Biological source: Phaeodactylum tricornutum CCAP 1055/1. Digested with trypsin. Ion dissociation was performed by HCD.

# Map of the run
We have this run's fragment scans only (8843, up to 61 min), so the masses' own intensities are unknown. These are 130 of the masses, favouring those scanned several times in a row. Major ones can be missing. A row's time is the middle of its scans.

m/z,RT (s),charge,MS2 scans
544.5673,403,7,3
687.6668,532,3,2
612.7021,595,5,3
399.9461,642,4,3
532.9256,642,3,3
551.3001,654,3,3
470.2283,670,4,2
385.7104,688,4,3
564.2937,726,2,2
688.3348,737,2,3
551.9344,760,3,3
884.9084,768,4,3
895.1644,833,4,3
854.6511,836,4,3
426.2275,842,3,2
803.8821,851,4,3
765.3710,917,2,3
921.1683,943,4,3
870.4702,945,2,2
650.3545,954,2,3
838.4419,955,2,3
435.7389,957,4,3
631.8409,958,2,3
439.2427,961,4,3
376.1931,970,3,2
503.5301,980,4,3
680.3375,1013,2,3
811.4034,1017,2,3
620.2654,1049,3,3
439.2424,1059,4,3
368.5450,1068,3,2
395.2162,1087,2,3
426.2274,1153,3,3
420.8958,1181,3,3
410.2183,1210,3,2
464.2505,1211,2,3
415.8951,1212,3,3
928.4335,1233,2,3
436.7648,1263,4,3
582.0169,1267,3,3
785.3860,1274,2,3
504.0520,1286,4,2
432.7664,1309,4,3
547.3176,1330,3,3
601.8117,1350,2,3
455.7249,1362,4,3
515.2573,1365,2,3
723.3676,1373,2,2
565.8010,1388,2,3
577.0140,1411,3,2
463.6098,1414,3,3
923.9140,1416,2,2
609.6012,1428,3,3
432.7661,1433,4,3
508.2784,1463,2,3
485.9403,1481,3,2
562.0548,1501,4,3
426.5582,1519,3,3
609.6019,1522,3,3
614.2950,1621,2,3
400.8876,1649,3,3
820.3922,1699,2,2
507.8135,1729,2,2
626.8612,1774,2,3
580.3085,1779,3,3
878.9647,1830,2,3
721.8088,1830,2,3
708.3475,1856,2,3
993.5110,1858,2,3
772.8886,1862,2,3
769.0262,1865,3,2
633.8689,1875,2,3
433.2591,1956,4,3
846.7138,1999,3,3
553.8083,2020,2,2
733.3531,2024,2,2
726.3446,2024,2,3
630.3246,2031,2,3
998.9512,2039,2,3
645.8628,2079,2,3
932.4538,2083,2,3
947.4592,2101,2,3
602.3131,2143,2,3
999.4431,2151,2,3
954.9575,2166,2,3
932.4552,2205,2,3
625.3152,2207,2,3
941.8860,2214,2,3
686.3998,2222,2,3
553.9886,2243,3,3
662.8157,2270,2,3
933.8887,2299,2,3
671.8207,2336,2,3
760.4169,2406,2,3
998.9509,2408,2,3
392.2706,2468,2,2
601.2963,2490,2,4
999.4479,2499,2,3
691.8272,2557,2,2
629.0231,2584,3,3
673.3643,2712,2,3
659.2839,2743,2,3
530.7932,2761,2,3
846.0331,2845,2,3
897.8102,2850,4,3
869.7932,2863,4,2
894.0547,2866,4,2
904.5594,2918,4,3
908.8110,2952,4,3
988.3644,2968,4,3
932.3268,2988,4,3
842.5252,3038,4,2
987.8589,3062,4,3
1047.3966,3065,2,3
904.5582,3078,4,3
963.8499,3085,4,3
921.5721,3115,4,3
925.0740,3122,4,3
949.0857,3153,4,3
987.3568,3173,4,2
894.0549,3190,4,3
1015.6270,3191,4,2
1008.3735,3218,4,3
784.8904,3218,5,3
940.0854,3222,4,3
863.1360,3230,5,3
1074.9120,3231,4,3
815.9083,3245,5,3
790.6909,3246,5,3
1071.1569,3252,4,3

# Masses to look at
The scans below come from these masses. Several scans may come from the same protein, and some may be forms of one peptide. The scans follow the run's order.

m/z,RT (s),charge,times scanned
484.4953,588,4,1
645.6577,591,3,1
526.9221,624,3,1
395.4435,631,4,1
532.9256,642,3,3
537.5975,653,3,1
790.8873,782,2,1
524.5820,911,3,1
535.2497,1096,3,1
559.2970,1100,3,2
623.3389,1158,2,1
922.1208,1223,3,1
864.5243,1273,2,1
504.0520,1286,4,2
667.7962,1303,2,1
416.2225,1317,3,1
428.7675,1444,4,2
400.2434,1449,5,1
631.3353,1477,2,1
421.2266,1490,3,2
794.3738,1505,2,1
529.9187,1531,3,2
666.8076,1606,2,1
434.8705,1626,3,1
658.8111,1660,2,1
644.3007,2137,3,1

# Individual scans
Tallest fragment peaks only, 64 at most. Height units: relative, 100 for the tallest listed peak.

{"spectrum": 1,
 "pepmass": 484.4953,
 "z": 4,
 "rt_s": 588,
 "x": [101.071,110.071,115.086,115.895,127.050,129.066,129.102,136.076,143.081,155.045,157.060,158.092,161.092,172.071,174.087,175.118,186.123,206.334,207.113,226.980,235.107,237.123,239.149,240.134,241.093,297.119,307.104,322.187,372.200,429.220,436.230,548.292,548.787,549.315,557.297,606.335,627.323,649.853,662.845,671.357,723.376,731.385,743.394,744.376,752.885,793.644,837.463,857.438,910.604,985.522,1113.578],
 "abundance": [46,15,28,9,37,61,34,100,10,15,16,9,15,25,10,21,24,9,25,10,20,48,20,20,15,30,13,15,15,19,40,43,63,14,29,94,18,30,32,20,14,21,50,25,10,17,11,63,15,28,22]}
Peptide candidates:
- AGNSTYARQ(deam)KNHGINFR (0.65)
- AGN(deam)STYARQKNHGINFR (0.20)
- another sequence or form (0.15)
Protein: Ribulose bisphosphate carboxylase large chain (rbcL, Q9TK52)
Annotated peaks (top candidate):
101.071 → a2
110.071 → imm(H)
129.066 → b2
136.076 → imm(Y)
158.092 → y1-NH3
172.071 → int. GN
175.118 → y1
207.113 → int. YA-CO
235.107 → int. YA
322.187 → y2
372.200 → y6++
429.220 → y7++
436.230 → y3
549.315 → y4
606.335 → y5
627.323 → y10-NH3++
662.845 → y11-NH3++
671.357 → y11++
743.394 → y6
744.376 → y12-NH3++
752.885 → y12++
857.438 → y7
985.522 → y8

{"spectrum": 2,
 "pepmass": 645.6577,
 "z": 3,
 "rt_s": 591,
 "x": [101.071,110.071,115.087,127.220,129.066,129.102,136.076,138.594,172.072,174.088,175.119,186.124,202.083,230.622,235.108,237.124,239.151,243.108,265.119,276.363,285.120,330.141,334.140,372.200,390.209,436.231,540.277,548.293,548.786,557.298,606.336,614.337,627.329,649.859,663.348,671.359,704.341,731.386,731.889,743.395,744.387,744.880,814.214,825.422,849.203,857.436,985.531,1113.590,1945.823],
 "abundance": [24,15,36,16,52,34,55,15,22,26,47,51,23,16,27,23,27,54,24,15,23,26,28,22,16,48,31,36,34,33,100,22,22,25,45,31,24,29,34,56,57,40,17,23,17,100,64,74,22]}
Peptide candidates:
- AGNSTYARQ(deam)KNHGINFR (0.85)
- another sequence or form (0.15)
Protein: Ribulose bisphosphate carboxylase large chain (rbcL, Q9TK52)
Annotated peaks:
101.071 → a2
110.071 → imm(H)
129.066 → b2
136.076 → imm(Y)
172.072 → int. GN
174.088 → int. NS-CO
175.119 → y1
202.083 → int. NS
235.108 → int. YA
237.124 → int. TY-CO
243.108 → b3
265.119 → int. TY
330.141 → b4
372.200 → y6++
436.231 → y3
606.336 → y5
627.329 → y10-NH3++
671.359 → y11++
743.395 → y6
857.436 → y7
985.531 → y8

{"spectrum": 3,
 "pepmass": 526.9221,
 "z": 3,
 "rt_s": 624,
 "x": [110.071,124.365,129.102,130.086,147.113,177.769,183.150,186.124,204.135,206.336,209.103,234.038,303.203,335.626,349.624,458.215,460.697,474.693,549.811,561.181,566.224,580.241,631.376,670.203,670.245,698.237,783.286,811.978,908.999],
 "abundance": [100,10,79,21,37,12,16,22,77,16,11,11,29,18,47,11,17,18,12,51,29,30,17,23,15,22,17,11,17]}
Peptide candidates:
- M(ox)C(cam)GVD(-h2o)HIHAGTVVGK (0.35)
- another sequence or form (0.65)
Protein: Ribulose bisphosphate carboxylase large chain (rbcL, Q9TK52), if the peptide is right
Annotated peaks:
110.071 → imm(H)
129.102 → y1-H2O
130.086 → y1-NH3
147.113 → y1
186.124 → y2-H2O
204.135 → y2
209.103 → int. HA
303.203 → y3
349.624 → b6++
474.693 → b8++
561.181 → b5
580.241 → b11-H2O++
631.376 → y7
670.245 → a6
698.237 → b6

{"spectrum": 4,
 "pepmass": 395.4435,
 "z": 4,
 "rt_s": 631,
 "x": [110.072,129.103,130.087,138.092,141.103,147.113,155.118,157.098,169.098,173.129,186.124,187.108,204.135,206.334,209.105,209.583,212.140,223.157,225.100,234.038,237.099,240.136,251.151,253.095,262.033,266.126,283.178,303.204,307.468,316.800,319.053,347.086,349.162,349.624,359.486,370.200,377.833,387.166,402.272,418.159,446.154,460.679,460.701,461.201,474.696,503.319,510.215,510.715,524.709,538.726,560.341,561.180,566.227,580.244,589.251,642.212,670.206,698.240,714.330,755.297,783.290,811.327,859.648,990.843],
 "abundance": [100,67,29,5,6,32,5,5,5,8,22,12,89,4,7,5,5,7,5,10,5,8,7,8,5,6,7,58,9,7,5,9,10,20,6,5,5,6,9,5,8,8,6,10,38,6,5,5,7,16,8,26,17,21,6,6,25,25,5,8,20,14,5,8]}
Peptide candidates:
- M(ox)C(cam)GVD(-h2o)HIHAGTVVGK (0.80)
- another sequence or form (0.20)
Protein: Ribulose bisphosphate carboxylase large chain (rbcL, Q9TK52), if the peptide is right
Annotated peaks:
110.072 → imm(H)
129.103 → y1-H2O
130.087 → y1-NH3
147.113 → y1
157.098 → int. GV
186.124 → y2-H2O
187.108 → y2-NH3
204.135 → y2
209.105 → int. HA
223.157 → int. HI-CO
251.151 → int. HI
266.126 → int. HAG
303.204 → y3
316.800 → b8+++
347.086 → b3-H2O
349.624 → b6++
359.486 → b10+++
402.272 → y4
446.154 → b4-H2O
474.696 → b8++
503.319 → y5
510.215 → b9++
510.715 → b9++ 13C
538.726 → b10++
560.341 → y6
561.180 → b5
580.244 → b11-H2O++
589.251 → b11++
698.240 → b6
811.327 → b7

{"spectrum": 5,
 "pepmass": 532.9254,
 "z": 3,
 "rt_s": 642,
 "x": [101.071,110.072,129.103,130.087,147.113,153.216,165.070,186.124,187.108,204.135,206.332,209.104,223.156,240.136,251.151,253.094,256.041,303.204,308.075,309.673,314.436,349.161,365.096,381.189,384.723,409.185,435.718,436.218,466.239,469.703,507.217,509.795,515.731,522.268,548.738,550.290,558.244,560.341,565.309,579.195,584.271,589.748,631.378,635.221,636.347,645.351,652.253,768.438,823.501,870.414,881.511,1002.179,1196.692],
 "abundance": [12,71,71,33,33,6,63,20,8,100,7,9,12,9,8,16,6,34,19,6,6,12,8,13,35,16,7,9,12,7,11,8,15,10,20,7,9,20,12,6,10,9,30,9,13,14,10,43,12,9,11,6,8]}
Peptide candidates:
- M(ox)C(cam)GVDHIHAGTVVGK (0.99)
Protein: Ribulose bisphosphate carboxylase large chain (rbcL, Q9TK52)
Annotated peaks:
110.072 → imm(H)
129.103 → y1-H2O
130.087 → y1-NH3
147.113 → y1
186.124 → y2-H2O
187.108 → y2-NH3
204.135 → y2
209.104 → int. HA
223.156 → int. HI-CO
251.151 → int. HI
253.094 → int. DH
303.204 → y3
308.075 → b2
365.096 → b3
384.723 → y8++
409.185 → int. GVDH
509.795 → y10++
560.341 → y6
579.195 → b5
631.378 → y7
636.347 → y13-H2O++
645.351 → y13++
652.253 → b6-CH4SO
768.438 → y8

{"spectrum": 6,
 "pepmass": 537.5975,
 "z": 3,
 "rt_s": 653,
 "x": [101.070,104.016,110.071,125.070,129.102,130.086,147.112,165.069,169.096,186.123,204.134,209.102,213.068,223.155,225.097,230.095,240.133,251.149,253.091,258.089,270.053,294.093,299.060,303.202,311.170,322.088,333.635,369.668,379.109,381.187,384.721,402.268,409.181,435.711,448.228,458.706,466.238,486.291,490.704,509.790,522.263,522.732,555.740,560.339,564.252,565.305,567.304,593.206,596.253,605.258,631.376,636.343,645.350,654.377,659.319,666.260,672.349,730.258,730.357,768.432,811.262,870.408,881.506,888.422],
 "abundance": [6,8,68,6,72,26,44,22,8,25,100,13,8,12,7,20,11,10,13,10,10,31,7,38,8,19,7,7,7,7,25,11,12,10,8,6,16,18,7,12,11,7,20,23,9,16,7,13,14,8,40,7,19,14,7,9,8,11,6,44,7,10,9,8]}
Relative to scan 5, this peptide measures about 14.02 Da heavier. The peaks in common include that scan's y2, y3, y6, y7, y8, y8++, y10++ and y13++. Shifted by that mass: that scan's b2 to 322.088, b3 to 379.109, b5 to 593.206.
Peptide candidates:
- M(ox)C(pam)GVDHIHAGTVVGK (0.90)
Protein: Ribulose bisphosphate carboxylase large chain (rbcL, Q9TK52)
Annotated peaks:
110.071 → imm(H)
129.102 → y1-H2O
130.086 → y1-NH3
147.112 → y1
186.123 → y2-H2O
204.134 → y2
209.102 → int. HA
223.155 → int. HI-CO
225.097 → int. DH-CO
251.149 → int. HI
253.091 → int. DH
258.089 → b2-CH4SO
294.093 → a2
303.202 → y3
322.088 → b2
379.109 → b3
384.721 → y8++
402.268 → y4
409.181 → int. GVDH
486.291 → y5-NH3
490.704 → b8++
509.790 → y10++
560.339 → y6
567.304 → y11++
593.206 → b5
596.253 → b11-H2O++
605.258 → b11++
631.376 → y7
636.343 → y13-H2O++
645.350 → y13++
666.260 → b6-CH4SO
730.258 → b6
768.432 → y8

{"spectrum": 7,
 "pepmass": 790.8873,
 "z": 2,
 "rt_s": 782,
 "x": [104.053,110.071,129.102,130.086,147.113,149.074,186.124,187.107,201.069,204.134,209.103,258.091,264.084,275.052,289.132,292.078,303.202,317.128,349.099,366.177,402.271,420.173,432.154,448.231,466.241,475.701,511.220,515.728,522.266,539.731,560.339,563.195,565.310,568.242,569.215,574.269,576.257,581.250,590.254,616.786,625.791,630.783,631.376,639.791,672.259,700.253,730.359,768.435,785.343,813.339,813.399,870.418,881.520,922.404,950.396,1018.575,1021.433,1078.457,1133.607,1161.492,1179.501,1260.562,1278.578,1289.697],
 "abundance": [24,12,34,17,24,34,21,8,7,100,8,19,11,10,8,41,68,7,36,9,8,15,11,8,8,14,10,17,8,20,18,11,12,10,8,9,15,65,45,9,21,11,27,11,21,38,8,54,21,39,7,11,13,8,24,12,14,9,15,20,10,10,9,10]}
Relative to scan 5, this peptide measures about 15.99 Da lighter. Shared peaks include scan 5's y1, y2, y3, y6, y7 and y8. Moved by the same mass: scan 5's b2 to 292.078, b3 to 349.099, b5 to 563.195.
Peptide candidates:
- MC(cam)GVDHIHAGTVVGK (0.99)
Protein: Ribulose bisphosphate carboxylase large chain (rbcL, Q9TK52)
Annotated peaks:
104.053 → imm(M)
110.071 → imm(H)
129.102 → y1-H2O
130.086 → y1-NH3
147.113 → y1
186.124 → y2-H2O
187.107 → y2-NH3
204.134 → y2
209.103 → int. HA
264.084 → a2
292.078 → b2
303.202 → y3
317.128 → int. C(cam)GV
349.099 → b3
366.177 → int. DHI
402.271 → y4
432.154 → int. C(cam)GVD
475.701 → b8++
511.220 → b9++
539.731 → b10++
560.339 → y6
563.195 → b5
581.250 → b11-H2O++
590.254 → b11++
630.783 → b12-H2O++
631.376 → y7
639.791 → b12++
672.259 → a6
700.253 → b6
768.435 → y8
785.343 → a7
813.339 → b7
881.520 → y9
922.404 → a8
950.396 → b8
1018.575 → y10
1021.433 → b9
1078.457 → b10
1133.607 → y11
1161.492 → b11-H2O
1179.501 → b11
1260.562 → b12-H2O
1278.578 → b12
1289.697 → y13

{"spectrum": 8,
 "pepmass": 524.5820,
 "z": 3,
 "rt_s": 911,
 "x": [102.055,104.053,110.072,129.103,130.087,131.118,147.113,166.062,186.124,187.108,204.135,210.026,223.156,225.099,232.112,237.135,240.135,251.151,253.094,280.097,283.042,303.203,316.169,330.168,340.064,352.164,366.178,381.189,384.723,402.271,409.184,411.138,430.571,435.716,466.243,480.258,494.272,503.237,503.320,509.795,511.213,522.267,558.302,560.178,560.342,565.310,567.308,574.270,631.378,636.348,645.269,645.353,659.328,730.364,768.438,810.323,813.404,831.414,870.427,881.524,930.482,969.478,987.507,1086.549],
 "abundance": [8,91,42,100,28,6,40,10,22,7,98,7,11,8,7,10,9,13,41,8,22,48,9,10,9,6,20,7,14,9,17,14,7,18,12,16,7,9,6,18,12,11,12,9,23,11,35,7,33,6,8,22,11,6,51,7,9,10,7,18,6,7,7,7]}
Against scan 7, this peptide measures about 9.04 Da lighter. Recurring here: that scan's y1, y2, y3, y4, y6, y7, y8 and y9. Shifted by that mass: scan 7's b2 to 283.042, b3 to 340.064.
Peptide candidates:
- MC(triox)GVDHIHAGTVVGK (0.90)
Protein: Ribulose bisphosphate carboxylase large chain (rbcL, Q9TK52)
Annotated peaks:
104.053 → imm(M)
110.072 → imm(H)
129.103 → y1-H2O
130.087 → y1-NH3
147.113 → y1
186.124 → y2-H2O
187.108 → y2-NH3
204.135 → y2
223.156 → int. HI-CO
225.099 → int. DH-CO
251.151 → int. HI
253.094 → int. DH
283.042 → b2
303.203 → y3
340.064 → b3
352.164 → int. VDH
366.178 → int. DHI
384.723 → y8++
402.271 → y4
409.184 → int. GVDH
430.571 → y13+++
503.237 → int. DHIH
503.320 → y5
509.795 → y10++
558.302 → y11-H2O++
560.342 → y6
567.308 → y11++
631.378 → y7
636.348 → y13-H2O++
645.353 → y13++
768.438 → y8
881.524 → y9

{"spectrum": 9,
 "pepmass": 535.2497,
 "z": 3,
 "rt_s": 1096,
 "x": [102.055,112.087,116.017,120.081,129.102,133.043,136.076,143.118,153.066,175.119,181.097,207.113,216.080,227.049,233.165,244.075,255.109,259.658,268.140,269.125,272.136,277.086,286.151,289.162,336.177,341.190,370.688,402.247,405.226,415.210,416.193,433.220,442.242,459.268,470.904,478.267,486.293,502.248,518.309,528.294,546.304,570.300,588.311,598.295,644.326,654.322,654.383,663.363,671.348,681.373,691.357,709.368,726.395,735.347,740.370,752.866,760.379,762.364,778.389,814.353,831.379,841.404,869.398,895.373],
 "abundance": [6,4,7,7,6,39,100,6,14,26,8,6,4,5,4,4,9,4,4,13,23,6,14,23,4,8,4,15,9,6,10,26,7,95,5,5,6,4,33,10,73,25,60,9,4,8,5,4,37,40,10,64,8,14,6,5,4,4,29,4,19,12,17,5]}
Peptide candidates:
- ERFLYC(cam)M(ox)EGINR (0.99)
Protein: Ribulose bisphosphate carboxylase large chain (rbcL, Q9TK52)
Annotated peaks:
102.055 → a1
112.087 → imm(R-NH3)
120.081 → imm(F)
133.043 → imm(C(cam))
136.076 → imm(Y)
175.119 → y1
268.140 → b2-H2O
269.125 → b2-NH3
272.136 → y2-NH3
277.086 → int. M(ox)E
286.151 → b2
289.162 → y2
402.247 → y3
405.226 → a3
415.210 → b3-H2O
416.193 → b3-NH3
433.220 → b3
442.242 → y4-NH3
459.268 → y4
518.309 → a4
528.294 → b4-H2O
546.304 → b4
570.300 → y5-H2O
588.311 → y5
671.348 → y6-CH4SO
681.373 → a5
691.357 → b5-H2O
709.368 → b5
735.347 → y6
831.379 → y7-CH4SO
841.404 → a6
869.398 → b6
895.373 → y7

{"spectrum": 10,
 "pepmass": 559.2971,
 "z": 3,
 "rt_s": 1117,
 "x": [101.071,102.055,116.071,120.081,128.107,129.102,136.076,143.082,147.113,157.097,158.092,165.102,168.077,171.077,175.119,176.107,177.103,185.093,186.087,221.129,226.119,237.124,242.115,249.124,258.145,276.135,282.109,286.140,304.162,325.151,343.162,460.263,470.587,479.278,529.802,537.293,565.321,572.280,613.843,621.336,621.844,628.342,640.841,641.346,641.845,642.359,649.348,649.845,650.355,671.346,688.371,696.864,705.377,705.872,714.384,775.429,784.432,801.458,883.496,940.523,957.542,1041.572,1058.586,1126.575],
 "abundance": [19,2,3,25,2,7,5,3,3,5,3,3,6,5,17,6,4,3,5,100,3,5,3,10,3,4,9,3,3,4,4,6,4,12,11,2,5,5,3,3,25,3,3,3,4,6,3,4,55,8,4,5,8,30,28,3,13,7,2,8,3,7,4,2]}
Peptide candidates:
- TFQGP(ox)ATGVIVERER (0.75)
- another sequence or form (0.25)
Protein: Ribulose bisphosphate carboxylase large chain (rbcL, Q9TK52), if the peptide is right
Annotated peaks:
101.071 → imm(Q)
102.055 → imm(E)
120.081 → imm(F)
129.102 → int. GV-CO
143.082 → int. GP(ox)-CO
157.097 → int. GV
158.092 → y1-NH3
171.077 → int. GP(ox)
175.119 → y1
185.093 → int. P(ox)A
186.087 → int. QG
221.129 → a2
242.115 → int. GP(ox)A
249.124 → b2
258.145 → int. TGV
276.135 → int. FQ
286.140 → int. P(ox)AT
304.162 → y2
343.162 → int. GP(ox)AT
460.263 → y3
479.278 → y8++
529.802 → y9++
565.321 → y10++
572.280 → y4-NH3
621.844 → y11++
641.346 → y12-H2O++
641.845 → y12-NH3++
650.355 → y12++
671.346 → y5-NH3
688.371 → y5
705.377 → y13-H2O++
705.872 → y13-NH3++
714.384 → y13++
784.432 → y6-NH3
801.458 → y6
883.496 → y7-NH3
940.523 → y8-NH3
957.542 → y8
1041.572 → y9-NH3
1058.586 → y9

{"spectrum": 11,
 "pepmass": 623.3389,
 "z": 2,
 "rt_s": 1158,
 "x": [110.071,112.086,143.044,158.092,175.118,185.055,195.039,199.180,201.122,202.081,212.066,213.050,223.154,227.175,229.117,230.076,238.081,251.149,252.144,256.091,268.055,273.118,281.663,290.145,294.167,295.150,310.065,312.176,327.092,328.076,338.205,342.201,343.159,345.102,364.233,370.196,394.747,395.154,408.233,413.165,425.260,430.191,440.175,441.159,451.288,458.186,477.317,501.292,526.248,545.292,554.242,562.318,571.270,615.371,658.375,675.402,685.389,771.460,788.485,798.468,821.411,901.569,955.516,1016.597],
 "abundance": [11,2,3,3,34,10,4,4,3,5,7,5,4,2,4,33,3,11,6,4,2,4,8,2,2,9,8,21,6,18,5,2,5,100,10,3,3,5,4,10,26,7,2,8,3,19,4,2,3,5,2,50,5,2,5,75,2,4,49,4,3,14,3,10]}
Peptide candidates:
- DNDLILHLHR (0.99)
Protein: Ribulose bisphosphate carboxylase large chain (rbcL, Q9TK52)
Annotated peaks:
110.071 → imm(H)
112.086 → imm(R-NH3)
158.092 → y1-NH3
175.118 → y1
199.180 → int. LI-CO
201.122 → int. DL-CO
202.081 → a2
212.066 → b2-H2O
213.050 → b2-NH3
223.154 → int. LH-CO
227.175 → int. LI
229.117 → int. DL
230.076 → b2
251.149 → int. LH
294.167 → y2-H2O
295.150 → y2-NH3
312.176 → y2
327.092 → b3-H2O
328.076 → b3-NH3
338.205 → y5++
342.201 → int. DLI
343.159 → int. NDL
345.102 → b3
364.233 → int. ILH
394.747 → y6++
408.233 → y3-NH3
425.260 → y3
430.191 → a4
440.175 → b4-H2O
441.159 → b4-NH3
451.288 → y7++
458.186 → b4
477.317 → int. LILH
501.292 → int. LHLH
545.292 → y4-NH3
554.242 → b5-NH3
562.318 → y4
571.270 → b5
658.375 → y5-NH3
675.402 → y5
771.460 → y6-NH3
788.485 → y6
821.411 → b7
901.569 → y7
1016.597 → y8

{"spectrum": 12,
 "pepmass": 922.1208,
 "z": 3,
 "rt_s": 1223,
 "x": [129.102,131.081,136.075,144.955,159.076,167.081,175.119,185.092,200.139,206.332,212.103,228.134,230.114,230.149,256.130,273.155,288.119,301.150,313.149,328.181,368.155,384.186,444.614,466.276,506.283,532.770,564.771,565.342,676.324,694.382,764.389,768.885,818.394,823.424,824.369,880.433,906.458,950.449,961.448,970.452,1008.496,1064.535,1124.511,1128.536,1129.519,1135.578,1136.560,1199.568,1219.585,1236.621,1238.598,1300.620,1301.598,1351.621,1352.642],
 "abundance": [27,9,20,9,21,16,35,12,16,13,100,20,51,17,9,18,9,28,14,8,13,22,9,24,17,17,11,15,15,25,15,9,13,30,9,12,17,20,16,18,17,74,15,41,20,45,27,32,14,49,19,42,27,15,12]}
Peptide candidates:
- ASAATGETKGSYLNITAGTM(ox)EEVYKR (0.99)
Protein: Ribulose bisphosphate carboxylase large chain (rbcL, Q9TK52)
Annotated peaks:
131.081 → a2
136.075 → imm(Y)
159.076 → b2
175.119 → y1
200.139 → int. LN-CO
212.103 → b3-H2O
228.134 → int. LN
230.114 → b3
230.149 → int. TK
273.155 → a4
288.119 → int. TGE
301.150 → b4
384.186 → b5-H2O
466.276 → y3
532.770 → y9-CH4SO++
564.771 → y9++
565.342 → y4
676.324 → b14++
694.382 → y5
764.389 → y13++
823.424 → y6
961.448 → b11
970.452 → y7
1064.535 → y9-CH4SO
1124.511 → b12
1128.536 → y9
1135.578 → y10-CH4SO
1199.568 → y10
1219.585 → b13-H2O
1236.621 → y11-CH4SO
1300.620 → y11

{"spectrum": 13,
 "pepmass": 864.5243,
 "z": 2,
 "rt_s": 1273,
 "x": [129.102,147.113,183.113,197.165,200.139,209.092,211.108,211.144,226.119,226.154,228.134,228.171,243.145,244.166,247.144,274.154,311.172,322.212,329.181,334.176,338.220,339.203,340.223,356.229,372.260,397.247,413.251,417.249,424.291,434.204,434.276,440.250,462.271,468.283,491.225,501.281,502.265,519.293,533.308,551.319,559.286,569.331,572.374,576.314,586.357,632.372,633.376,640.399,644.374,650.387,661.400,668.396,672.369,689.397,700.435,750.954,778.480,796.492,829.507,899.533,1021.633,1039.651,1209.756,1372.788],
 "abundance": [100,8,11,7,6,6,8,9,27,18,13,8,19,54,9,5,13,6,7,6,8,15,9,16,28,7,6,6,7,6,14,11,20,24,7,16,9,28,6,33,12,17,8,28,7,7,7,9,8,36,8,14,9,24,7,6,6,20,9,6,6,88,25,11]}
Peptide candidates: no confident match

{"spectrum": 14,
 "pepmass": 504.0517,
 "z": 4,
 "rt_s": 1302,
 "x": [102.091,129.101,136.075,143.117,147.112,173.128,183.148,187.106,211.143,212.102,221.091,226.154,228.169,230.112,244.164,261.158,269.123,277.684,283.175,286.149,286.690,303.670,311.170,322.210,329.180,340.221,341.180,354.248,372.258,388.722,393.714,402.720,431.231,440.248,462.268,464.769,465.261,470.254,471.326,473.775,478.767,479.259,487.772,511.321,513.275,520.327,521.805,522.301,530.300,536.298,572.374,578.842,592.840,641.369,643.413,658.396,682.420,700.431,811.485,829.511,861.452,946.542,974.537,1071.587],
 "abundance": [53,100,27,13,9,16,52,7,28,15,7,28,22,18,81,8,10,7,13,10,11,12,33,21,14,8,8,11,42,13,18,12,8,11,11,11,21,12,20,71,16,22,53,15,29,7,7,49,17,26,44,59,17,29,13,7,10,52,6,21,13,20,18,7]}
Peptide candidates: no reliable match

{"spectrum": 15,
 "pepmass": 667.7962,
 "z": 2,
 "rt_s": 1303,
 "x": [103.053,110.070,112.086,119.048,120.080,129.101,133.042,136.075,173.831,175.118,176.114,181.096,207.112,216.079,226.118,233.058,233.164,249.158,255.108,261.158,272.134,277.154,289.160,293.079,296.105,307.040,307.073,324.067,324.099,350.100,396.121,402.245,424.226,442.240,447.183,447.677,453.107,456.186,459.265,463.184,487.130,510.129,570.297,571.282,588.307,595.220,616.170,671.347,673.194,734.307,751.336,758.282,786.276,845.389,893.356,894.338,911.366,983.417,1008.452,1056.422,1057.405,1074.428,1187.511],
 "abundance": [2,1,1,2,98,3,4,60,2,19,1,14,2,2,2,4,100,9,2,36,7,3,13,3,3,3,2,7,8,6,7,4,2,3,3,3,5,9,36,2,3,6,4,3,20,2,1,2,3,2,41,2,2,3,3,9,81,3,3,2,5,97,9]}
Against scan 9, the neutral mass is about 269.15 Da lighter. The peaks in common include scan 9's y1, y2, y3, y4 and y5.
Peptide candidates:
- FLYC(cam)M(diox)EGINR (0.90)
Protein: Ribulose bisphosphate carboxylase large chain (rbcL, Q9TK52)
Annotated peaks:
112.086 → imm(R-NH3)
120.080 → imm(F)
133.042 → imm(C(cam))
136.075 → imm(Y)
175.118 → y1
233.164 → a2
249.158 → int. LY-CO
261.158 → b2
272.134 → y2-NH3
277.154 → int. LY
289.160 → y2
293.079 → int. M(diox)E
296.105 → int. YC(cam)-CO
324.067 → int. C(cam)M(diox)
324.099 → int. YC(cam)
350.100 → int. M(diox)EG
402.245 → y3
442.240 → y4-NH3
447.183 → y7-H2O++
447.677 → y7-NH3++
453.107 → int. C(cam)M(diox)E
456.186 → y7++
459.265 → y4
463.184 → int. M(diox)EGI
487.130 → int. YC(cam)M(diox)
510.129 → int. C(cam)M(diox)EG
570.297 → y5-H2O
571.282 → y5-NH3
588.307 → y5
616.170 → int. YC(cam)M(diox)E
734.307 → y6-NH3
751.336 → y6
893.356 → y7-H2O
894.338 → y7-NH3
911.366 → y7
1056.422 → y8-H2O
1057.405 → y8-NH3
1074.428 → y8
1187.511 → y9

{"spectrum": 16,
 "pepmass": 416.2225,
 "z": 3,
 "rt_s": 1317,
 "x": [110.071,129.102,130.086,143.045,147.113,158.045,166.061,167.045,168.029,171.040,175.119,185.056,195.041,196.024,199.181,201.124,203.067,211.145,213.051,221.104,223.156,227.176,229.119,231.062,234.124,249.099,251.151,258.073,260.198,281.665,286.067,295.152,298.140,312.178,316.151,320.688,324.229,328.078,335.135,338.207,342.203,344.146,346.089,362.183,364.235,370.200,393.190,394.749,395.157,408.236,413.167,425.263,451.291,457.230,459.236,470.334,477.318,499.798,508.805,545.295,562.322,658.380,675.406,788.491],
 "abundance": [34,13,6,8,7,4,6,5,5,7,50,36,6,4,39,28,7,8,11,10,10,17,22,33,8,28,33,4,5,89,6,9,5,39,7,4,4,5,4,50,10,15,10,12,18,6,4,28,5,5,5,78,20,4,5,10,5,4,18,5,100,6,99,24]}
Compared with scan 11, the neutral mass is about 0.98 Da heavier. Recurring here: scan 11's y2, y3, y4, y5, y5++, y6, y6++ and y7++. Shifted by that mass: that scan's b2 to 231.062, b3 to 346.089.
Peptide candidates:
- DN(deam)DLILHLHR (0.98)
Protein: Ribulose bisphosphate carboxylase large chain (rbcL, Q9TK52)
Annotated peaks:
110.071 → imm(H)
175.119 → y1
199.181 → int. LI-CO
201.124 → int. DL-CO
203.067 → a2
213.051 → b2-H2O
223.156 → int. LH-CO
227.176 → int. LI
229.119 → int. DL
231.062 → b2
251.151 → int. LH
281.665 → y4++
295.152 → y2-NH3
312.178 → y2
328.078 → b3-H2O
338.207 → y5++
342.203 → int. DLI
344.146 → int. N(deam)DL
346.089 → b3
364.235 → int. ILH
394.749 → y6++
408.236 → y3-NH3
425.263 → y3
451.291 → y7++
457.230 → int. N(deam)DLI
459.236 → b8-H2O++
477.318 → int. LILH
499.798 → y8-H2O++
508.805 → y8++
545.295 → y4-NH3
562.322 → y4
658.380 → y5-NH3
675.406 → y5
788.491 → y6

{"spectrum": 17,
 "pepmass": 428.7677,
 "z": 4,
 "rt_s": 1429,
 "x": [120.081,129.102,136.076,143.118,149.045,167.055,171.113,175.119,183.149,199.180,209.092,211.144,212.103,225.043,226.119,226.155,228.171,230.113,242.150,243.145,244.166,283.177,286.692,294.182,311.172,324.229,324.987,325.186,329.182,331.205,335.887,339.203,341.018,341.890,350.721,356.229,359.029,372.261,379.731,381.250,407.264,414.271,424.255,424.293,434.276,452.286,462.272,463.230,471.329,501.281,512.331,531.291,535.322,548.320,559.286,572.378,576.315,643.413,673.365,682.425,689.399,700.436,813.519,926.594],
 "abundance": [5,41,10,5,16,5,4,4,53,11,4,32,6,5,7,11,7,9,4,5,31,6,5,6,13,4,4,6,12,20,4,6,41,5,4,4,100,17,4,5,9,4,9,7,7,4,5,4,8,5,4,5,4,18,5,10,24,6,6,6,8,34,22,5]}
Peptide candidates:
- LNKYGIPLLGATVKPK (0.99)
Protein: Ribulose bisphosphate carboxylase large chain (rbcL, Q9TK52)
Annotated peaks:
129.102 → y1-H2O
136.076 → imm(Y)
212.103 → int. GAT-H2O
226.155 → y2-H2O
230.113 → int. GAT
242.150 → int. LGA
244.166 → y2
286.692 → y5++
324.229 → int. IPL
329.182 → int. GATV
339.203 → b3-NH3
341.890 → y10+++
350.721 → y7++
356.229 → b3
372.261 → y3
381.250 → int. GIPL
407.264 → y8++
452.286 → int. PLLGA
462.272 → int. KYGI
463.230 → int. NKYG
471.329 → y4
501.281 → b4-H2O
512.331 → y10++
535.322 → b10++
548.320 → a5
559.286 → b5-NH3
572.378 → y5
576.315 → b5
643.413 → y6
682.425 → y7-H2O
689.399 → b6
700.436 → y7
813.519 → y8

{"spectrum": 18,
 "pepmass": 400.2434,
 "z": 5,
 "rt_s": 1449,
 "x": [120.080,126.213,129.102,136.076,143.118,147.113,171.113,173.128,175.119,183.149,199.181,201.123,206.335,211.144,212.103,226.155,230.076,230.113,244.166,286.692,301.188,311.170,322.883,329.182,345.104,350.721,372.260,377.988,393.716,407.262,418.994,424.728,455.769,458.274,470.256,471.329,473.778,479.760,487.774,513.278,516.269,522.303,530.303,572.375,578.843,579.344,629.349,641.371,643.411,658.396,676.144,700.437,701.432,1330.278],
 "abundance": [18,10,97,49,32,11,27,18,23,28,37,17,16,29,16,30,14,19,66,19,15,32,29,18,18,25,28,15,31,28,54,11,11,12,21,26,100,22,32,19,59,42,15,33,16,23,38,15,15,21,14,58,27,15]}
Compared with scan 17, this peptide measures about 285.14 Da heavier. Shared peaks include that scan's y3, y4, y5, y5++, y6, y7, y7++ and y8++. Shifted by that mass: that scan's b3 to 641.371 (b5 here).
Peptide candidates:
- ERLNKYGIPLLGATVKPK (0.99)
Protein: Ribulose bisphosphate carboxylase large chain (rbcL, Q9TK52)
Annotated peaks:
129.102 → y1-H2O
136.076 → imm(Y)
147.113 → y1
212.103 → int. GAT-H2O
226.155 → y2-H2O
230.113 → int. GAT
244.166 → y2
286.692 → y5++
329.182 → int. GATV
350.721 → y7++
372.260 → y3
393.716 → b6-H2O++
407.262 → y8++
471.329 → y4
487.774 → b8++
513.278 → b4
572.375 → y5
641.371 → b5
643.411 → y6
700.437 → y7

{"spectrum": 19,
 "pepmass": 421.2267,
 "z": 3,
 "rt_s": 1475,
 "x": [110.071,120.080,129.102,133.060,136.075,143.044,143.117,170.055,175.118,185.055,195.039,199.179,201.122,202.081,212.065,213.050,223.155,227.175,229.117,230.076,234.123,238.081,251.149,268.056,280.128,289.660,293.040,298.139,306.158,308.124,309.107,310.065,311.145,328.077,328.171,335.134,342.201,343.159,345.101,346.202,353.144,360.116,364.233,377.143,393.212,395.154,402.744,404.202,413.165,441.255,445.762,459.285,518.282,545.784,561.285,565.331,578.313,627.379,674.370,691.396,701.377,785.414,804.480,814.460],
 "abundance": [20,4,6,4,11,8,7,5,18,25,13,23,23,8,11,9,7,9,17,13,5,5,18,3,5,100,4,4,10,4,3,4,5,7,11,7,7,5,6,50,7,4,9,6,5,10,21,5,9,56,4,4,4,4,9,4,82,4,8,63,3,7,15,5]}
Against scan 11, this peptide measures about 16.00 Da heavier. Recurring here: that scan's b2, b3 and y1. Shifted by that mass, divided by the ion's charge: that scan's y2 to 328.171, y3 to 441.255, y4 to 578.313, y5 to 691.396, y5++ to 346.202.
Peptide candidates:
- DNDLILHLH(ox)R (0.90)
Protein: Ribulose bisphosphate carboxylase large chain (rbcL, Q9TK52)
Annotated peaks:
110.071 → imm(H)
175.118 → y1
199.179 → int. LI-CO
201.122 → int. DL-CO
202.081 → a2
212.065 → b2-H2O
213.050 → b2-NH3
223.155 → int. LH-CO
227.175 → int. LI
229.117 → int. DL
230.076 → b2
251.149 → int. LH
289.660 → y4++
311.145 → y2-NH3
328.077 → b3-NH3
328.171 → y2
342.201 → int. DLI
343.159 → int. NDL
345.101 → b3
346.202 → y5++
364.233 → int. ILH
402.744 → y6++
404.202 → int. HLH(ox)
441.255 → y3
459.285 → y7++
561.285 → y4-NH3
578.313 → y4
674.370 → y5-NH3
691.396 → y5
804.480 → y6

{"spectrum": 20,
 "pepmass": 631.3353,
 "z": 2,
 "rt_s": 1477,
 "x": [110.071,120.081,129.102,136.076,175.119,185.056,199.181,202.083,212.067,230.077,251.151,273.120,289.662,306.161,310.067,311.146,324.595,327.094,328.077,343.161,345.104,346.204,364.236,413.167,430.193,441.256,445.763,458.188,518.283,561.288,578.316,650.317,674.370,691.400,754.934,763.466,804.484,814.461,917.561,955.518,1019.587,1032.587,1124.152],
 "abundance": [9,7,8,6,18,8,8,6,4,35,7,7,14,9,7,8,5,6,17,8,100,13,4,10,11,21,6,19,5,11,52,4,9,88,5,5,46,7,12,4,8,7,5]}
The same neutral mass as scan 19, in a different charge state and at about the same time. The peaks in common include scan 19's b2, b3, y1, y3, y4, y5, y5++ and y6.
Peptide candidates:
- DNDLILHLH(ox)R (0.75)
- another sequence or form (0.25)
Protein: Ribulose bisphosphate carboxylase large chain (rbcL, Q9TK52), if the peptide is right
Annotated peaks:
110.071 → imm(H)
175.119 → y1
202.083 → a2
212.067 → b2-H2O
230.077 → b2
251.151 → int. LH
311.146 → y2-NH3
327.094 → b3-H2O
328.077 → b3-NH3
343.161 → int. NDL
345.104 → b3
346.204 → y5++
364.236 → int. ILH
430.193 → a4
441.256 → y3
458.188 → b4
561.288 → y4-NH3
578.316 → y4
674.370 → y5-NH3
691.400 → y5
804.484 → y6
917.561 → y7
1032.587 → y8

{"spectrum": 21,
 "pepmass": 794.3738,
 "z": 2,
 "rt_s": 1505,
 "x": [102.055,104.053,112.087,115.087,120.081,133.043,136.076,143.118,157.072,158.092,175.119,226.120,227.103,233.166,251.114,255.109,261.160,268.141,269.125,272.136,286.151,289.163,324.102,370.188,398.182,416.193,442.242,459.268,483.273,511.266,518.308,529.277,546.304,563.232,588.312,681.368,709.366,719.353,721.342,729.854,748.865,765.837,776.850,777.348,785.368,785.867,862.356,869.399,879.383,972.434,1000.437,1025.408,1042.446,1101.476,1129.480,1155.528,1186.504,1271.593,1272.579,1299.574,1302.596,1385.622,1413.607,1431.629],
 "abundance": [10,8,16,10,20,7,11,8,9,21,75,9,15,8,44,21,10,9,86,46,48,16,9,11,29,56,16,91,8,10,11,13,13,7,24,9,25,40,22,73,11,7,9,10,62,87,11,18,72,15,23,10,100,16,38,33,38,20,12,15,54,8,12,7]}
Relative to scan 9, the neutral mass is about 15.99 Da lighter. The peaks in common include that scan's b2, b4, b5, b6, y1, y2, y4 and y5. Shifted by that mass: that scan's y6 to 719.353, y7 to 879.383.
Peptide candidates:
- ERFLYC(cam)MEGINR (0.99)
Protein: Ribulose bisphosphate carboxylase large chain (rbcL, Q9TK52)
Annotated peaks:
102.055 → a1
104.053 → imm(M)
112.087 → imm(R-NH3)
120.081 → imm(F)
133.043 → imm(C(cam))
136.076 → imm(Y)
158.092 → y1-NH3
175.119 → y1
233.166 → int. FL-CO
261.160 → int. FL
268.141 → b2-H2O
269.125 → b2-NH3
272.136 → y2-NH3
286.151 → b2
289.163 → y2
324.102 → int. YC(cam)
416.193 → b3-NH3
442.242 → y4-NH3
459.268 → y4
518.308 → a4
529.277 → b4-NH3
546.304 → b4
588.312 → y5
681.368 → a5
709.366 → b5
719.353 → y6
721.342 → y11-NH3++
729.854 → y11++
785.368 → p-H2O++
785.867 → p-NH3++
862.356 → y7-NH3
869.399 → b6
879.383 → y7
1000.437 → b7
1042.446 → y8
1129.480 → b8
1155.528 → y9
1186.504 → b9
1302.596 → y10

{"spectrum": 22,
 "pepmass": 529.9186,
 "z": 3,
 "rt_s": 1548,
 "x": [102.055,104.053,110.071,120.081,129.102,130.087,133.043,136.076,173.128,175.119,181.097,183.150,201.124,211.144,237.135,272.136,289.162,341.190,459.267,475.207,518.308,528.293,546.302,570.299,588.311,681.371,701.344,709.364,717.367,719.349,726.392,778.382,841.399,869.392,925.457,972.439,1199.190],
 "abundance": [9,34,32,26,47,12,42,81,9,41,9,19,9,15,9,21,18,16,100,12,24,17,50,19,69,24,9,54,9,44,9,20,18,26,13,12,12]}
The same neutral mass as scan 21, in a different charge state. The peaks in common include that scan's b4, b5, b6, y1, y2, y4, y5 and y6.
Peptide candidates:
- ERFLYC(cam)MEGINR (0.99)
Protein: Ribulose bisphosphate carboxylase large chain (rbcL, Q9TK52)
Annotated peaks:
102.055 → a1
104.053 → imm(M)
120.081 → imm(F)
133.043 → imm(C(cam))
136.076 → imm(Y)
175.119 → y1
272.136 → y2-NH3
289.162 → y2
459.267 → y4
518.308 → a4
528.293 → b4-H2O
546.302 → b4
570.299 → y5-H2O
588.311 → y5
681.371 → a5
701.344 → y6-H2O
709.364 → b5
719.349 → y6
841.399 → a6
869.392 → b6

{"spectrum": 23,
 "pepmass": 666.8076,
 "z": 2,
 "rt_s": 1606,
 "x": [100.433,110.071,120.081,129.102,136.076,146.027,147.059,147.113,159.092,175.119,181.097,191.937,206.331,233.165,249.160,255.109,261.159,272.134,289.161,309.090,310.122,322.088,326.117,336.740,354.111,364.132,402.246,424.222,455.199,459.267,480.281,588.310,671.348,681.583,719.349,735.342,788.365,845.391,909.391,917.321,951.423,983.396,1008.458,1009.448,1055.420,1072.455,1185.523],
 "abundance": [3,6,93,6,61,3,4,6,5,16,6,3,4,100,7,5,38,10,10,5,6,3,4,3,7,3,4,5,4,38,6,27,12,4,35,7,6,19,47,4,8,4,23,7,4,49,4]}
Compared with scan 9, the neutral mass is about 271.13 Da lighter. Recurring here: scan 9's y1, y2, y3, y4, y5 and y6.
Peptide candidates:
- FLYC(pam)M(ox)EGINR (0.90)
Protein: Ribulose bisphosphate carboxylase large chain (rbcL, Q9TK52)
Annotated peaks:
120.081 → imm(F)
136.076 → imm(Y)
175.119 → y1
233.165 → a2
261.159 → b2
272.134 → y2-NH3
289.161 → y2
322.088 → int. C(pam)M(ox)
402.246 → y3
424.222 → b3
455.199 → y7++
459.267 → y4
588.310 → y5
671.348 → y6-CH4SO
735.342 → y6
845.391 → y7-CH4SO
909.391 → y7
1008.458 → y8-CH4SO
1055.420 → y8-NH3
1072.455 → y8

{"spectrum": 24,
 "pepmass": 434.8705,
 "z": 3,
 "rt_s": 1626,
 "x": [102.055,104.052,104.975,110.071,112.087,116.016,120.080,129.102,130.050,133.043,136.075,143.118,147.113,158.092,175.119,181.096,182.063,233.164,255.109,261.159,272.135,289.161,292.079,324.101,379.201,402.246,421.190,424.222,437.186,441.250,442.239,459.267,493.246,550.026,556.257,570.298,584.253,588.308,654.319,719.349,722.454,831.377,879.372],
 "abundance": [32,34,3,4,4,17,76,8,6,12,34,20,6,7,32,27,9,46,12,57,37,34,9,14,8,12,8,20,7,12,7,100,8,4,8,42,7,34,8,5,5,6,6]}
Relative to scan 15, the neutral mass is about 31.99 Da lighter. The peaks in common include that scan's b2, y1, y2, y3, y4 and y5. Shifted by that mass: scan 15's y6 to 719.349, y7 to 879.372.
Peptide candidates:
- FLYC(cam)MEGINR (0.99)
Protein: Ribulose bisphosphate carboxylase large chain (rbcL, Q9TK52)
Annotated peaks:
102.055 → imm(E)
104.052 → imm(M)
112.087 → imm(R-NH3)
120.080 → imm(F)
133.043 → imm(C(cam))
136.075 → imm(Y)
158.092 → y1-NH3
175.119 → y1
233.164 → a2
261.159 → b2
272.135 → y2-NH3
289.161 → y2
292.079 → int. C(cam)M
324.101 → int. YC(cam)
402.246 → y3
424.222 → b3
437.186 → int. LYC(cam)
442.239 → y4-NH3
459.267 → y4
556.257 → a4
570.298 → y5-H2O
584.253 → b4
588.308 → y5
719.349 → y6
879.372 → y7

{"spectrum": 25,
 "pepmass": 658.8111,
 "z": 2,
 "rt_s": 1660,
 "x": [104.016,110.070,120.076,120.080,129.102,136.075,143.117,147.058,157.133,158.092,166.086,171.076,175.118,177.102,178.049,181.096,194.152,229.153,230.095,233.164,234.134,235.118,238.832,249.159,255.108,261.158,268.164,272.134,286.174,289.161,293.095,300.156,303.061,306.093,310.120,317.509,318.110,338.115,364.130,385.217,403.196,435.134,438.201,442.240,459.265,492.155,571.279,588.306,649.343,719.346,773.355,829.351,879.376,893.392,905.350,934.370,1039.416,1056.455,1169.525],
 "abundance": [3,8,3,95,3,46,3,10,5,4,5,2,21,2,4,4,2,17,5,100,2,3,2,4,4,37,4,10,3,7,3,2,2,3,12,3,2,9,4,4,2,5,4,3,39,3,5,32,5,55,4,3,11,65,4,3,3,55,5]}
Against scan 24, this peptide measures about 14.02 Da heavier. The peaks in common include scan 24's b2, y1, y2, y4, y5 and y6. Moved by the same mass: that scan's y7 to 893.392.
Peptide candidates:
- FLYC(pam)MEGINR (0.90)
Protein: Ribulose bisphosphate carboxylase large chain (rbcL, Q9TK52)
Annotated peaks:
120.080 → imm(F)
136.075 → imm(Y)
158.092 → y1-NH3
175.118 → y1
233.164 → a2
261.158 → b2
272.134 → y2-NH3
289.161 → y2
300.156 → int. EGI
306.093 → int. C(pam)M
310.120 → int. YC(pam)-CO
318.110 → int. MEG
338.115 → int. YC(pam)
385.217 → y3-NH3
435.134 → int. C(pam)ME
442.240 → y4-NH3
459.265 → y4
492.155 → int. C(pam)MEG
571.279 → y5-NH3
588.306 → y5
719.346 → y6
893.392 → y7
1056.455 → y8

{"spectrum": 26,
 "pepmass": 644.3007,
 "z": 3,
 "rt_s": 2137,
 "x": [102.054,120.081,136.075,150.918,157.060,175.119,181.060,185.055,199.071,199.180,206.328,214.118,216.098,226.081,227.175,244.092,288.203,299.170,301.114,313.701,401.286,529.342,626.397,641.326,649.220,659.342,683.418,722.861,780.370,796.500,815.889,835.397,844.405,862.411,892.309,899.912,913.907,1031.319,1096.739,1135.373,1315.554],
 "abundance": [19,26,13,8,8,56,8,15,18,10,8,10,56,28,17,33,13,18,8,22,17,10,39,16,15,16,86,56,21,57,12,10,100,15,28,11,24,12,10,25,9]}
Peptide candidates:
- NEGADYFNSDIGPQILR + a sodium ion in place of a proton (+21.982 Da) (site open) (0.90)
Protein: Ribulose bisphosphate carboxylase large chain (rbcL, Q9TK52)
Annotated peaks:
102.054 → imm(E)
120.081 → imm(F)
136.075 → imm(Y)
175.119 → y1
199.180 → int. IL-CO
216.098 → a2
226.081 → b2-H2O
227.175 → int. IL
244.092 → b2
288.203 → y2
301.114 → b3
313.701 → y5++
401.286 → y3
529.342 → y4
626.397 → y5
641.326 → y11++
683.418 → y6
722.861 → y12++
780.370 → y13++
796.500 → y7
815.889 → y14++
835.397 → y15-H2O++
844.405 → y15++
899.912 → y16-H2O++

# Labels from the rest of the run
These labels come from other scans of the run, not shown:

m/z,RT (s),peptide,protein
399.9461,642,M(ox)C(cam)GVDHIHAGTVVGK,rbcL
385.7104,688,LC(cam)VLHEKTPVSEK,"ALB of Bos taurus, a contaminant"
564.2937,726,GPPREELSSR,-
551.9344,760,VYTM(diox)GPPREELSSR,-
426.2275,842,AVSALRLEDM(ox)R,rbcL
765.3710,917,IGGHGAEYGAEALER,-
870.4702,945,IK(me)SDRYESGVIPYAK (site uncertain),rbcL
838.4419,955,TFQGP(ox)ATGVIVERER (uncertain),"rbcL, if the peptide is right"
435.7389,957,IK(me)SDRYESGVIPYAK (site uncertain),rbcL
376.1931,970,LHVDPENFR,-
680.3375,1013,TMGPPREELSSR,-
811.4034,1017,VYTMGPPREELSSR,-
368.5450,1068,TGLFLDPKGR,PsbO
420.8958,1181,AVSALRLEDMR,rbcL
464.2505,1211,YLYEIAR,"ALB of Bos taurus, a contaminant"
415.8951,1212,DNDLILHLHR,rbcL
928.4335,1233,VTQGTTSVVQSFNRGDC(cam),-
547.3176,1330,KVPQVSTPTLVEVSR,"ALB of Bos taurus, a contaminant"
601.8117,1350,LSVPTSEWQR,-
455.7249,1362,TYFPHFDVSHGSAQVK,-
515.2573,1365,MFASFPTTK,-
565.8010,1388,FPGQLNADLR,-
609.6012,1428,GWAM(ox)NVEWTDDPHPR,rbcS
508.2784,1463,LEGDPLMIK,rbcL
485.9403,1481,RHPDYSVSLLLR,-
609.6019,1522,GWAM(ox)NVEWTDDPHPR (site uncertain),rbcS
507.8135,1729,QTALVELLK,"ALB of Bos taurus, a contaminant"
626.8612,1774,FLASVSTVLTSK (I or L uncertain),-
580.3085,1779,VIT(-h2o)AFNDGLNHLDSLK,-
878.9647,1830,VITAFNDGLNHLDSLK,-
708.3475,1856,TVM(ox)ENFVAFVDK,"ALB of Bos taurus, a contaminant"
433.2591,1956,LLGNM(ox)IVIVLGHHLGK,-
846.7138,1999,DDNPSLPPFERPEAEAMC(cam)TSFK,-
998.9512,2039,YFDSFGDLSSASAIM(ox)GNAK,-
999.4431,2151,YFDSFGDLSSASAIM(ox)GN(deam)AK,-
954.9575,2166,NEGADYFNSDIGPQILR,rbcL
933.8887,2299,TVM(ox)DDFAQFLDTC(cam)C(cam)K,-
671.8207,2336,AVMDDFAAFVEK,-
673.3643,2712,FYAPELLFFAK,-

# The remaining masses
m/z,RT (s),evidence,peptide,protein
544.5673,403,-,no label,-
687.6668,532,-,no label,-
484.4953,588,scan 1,AGNSTYARQ(deam)KNHGINFR (uncertain),rbcL
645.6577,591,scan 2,AGNSTYARQ(deam)KNHGINFR,rbcL
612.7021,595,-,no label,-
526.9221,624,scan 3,M(ox)C(cam)GVD(-h2o)HIHAGTVVGK (only a guess),"rbcL, if the peptide is right"
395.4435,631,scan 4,M(ox)C(cam)GVD(-h2o)HIHAGTVVGK (uncertain),"rbcL, if the peptide is right"
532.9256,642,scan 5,M(ox)C(cam)GVDHIHAGTVVGK,rbcL
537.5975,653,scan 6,M(ox)C(pam)GVDHIHAGTVVGK,rbcL
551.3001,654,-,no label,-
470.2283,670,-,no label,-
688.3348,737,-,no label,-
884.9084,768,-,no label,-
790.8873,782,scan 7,MC(cam)GVDHIHAGTVVGK,rbcL
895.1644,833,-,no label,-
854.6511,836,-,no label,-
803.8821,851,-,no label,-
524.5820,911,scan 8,MC(triox)GVDHIHAGTVVGK,rbcL
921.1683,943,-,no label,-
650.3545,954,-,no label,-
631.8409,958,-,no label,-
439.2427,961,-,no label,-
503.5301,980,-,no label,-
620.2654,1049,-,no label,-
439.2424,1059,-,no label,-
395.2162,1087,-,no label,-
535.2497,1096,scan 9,ERFLYC(cam)M(ox)EGINR,rbcL
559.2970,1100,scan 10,TFQGP(ox)ATGVIVERER (uncertain),"rbcL, if the peptide is right"
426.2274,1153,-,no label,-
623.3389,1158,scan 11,DNDLILHLHR,rbcL
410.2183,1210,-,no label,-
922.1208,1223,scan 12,ASAATGETKGSYLNITAGTM(ox)EEVYKR,rbcL
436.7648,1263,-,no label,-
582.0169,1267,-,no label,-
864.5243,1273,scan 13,no label,-
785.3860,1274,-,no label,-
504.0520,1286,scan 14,no label,-
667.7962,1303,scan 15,FLYC(cam)M(diox)EGINR,rbcL
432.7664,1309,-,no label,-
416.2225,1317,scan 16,DN(deam)DLILHLHR,rbcL
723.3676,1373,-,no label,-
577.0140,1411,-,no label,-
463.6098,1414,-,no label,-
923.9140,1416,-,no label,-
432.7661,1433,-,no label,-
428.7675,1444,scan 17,LNKYGIPLLGATVKPK,rbcL
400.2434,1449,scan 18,ERLNKYGIPLLGATVKPK,rbcL
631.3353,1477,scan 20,DNDLILHLH(ox)R (uncertain),"rbcL, if the peptide is right"
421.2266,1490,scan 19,DNDLILHLH(ox)R,rbcL
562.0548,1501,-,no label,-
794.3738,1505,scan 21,ERFLYC(cam)MEGINR,rbcL
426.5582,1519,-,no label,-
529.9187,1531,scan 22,ERFLYC(cam)MEGINR,rbcL
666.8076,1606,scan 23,FLYC(pam)M(ox)EGINR,rbcL
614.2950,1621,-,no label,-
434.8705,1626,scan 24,FLYC(cam)MEGINR,rbcL
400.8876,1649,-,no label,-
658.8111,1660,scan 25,FLYC(pam)MEGINR,rbcL
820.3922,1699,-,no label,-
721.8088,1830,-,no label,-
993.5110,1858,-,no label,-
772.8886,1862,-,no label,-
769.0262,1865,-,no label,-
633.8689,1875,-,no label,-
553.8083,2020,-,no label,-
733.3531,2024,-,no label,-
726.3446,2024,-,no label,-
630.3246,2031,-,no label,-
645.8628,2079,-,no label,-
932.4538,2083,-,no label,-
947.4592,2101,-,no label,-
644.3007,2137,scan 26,"NEGADYFNSDIGPQILR plus a sodium ion in place of a proton (+21.982 Da), site not determined",rbcL
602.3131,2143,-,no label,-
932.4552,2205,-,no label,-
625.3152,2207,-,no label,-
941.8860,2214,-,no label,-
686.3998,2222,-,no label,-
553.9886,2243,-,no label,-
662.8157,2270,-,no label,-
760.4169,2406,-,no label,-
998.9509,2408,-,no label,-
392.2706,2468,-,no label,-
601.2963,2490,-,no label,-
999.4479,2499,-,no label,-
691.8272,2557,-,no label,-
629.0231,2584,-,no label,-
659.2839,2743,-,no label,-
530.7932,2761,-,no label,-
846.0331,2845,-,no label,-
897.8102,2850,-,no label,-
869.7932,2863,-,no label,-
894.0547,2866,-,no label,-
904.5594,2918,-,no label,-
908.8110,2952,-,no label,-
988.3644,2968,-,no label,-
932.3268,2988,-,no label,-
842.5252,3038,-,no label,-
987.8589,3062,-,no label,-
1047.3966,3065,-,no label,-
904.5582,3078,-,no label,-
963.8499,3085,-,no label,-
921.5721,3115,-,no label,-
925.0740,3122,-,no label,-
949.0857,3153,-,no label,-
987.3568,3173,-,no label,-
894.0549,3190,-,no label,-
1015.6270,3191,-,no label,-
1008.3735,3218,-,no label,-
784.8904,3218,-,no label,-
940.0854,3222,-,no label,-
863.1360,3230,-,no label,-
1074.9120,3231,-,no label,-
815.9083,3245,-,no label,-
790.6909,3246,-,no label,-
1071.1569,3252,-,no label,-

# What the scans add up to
- Scans 1, 2, 5, 6, 7, 8, 9, 11, 12, 15, 16, 17, 18, 19, 21, 22, 23, 24, 25 and 26: 9 peptides of Ribulose bisphosphate carboxylase large chain (rbcL, Q9TK52). These scans cover residues 164-181, 220-257, 289-315, 323-337 and 435-451 of its 490 residues. Scans 3, 4, 10 and 20 may belong here too.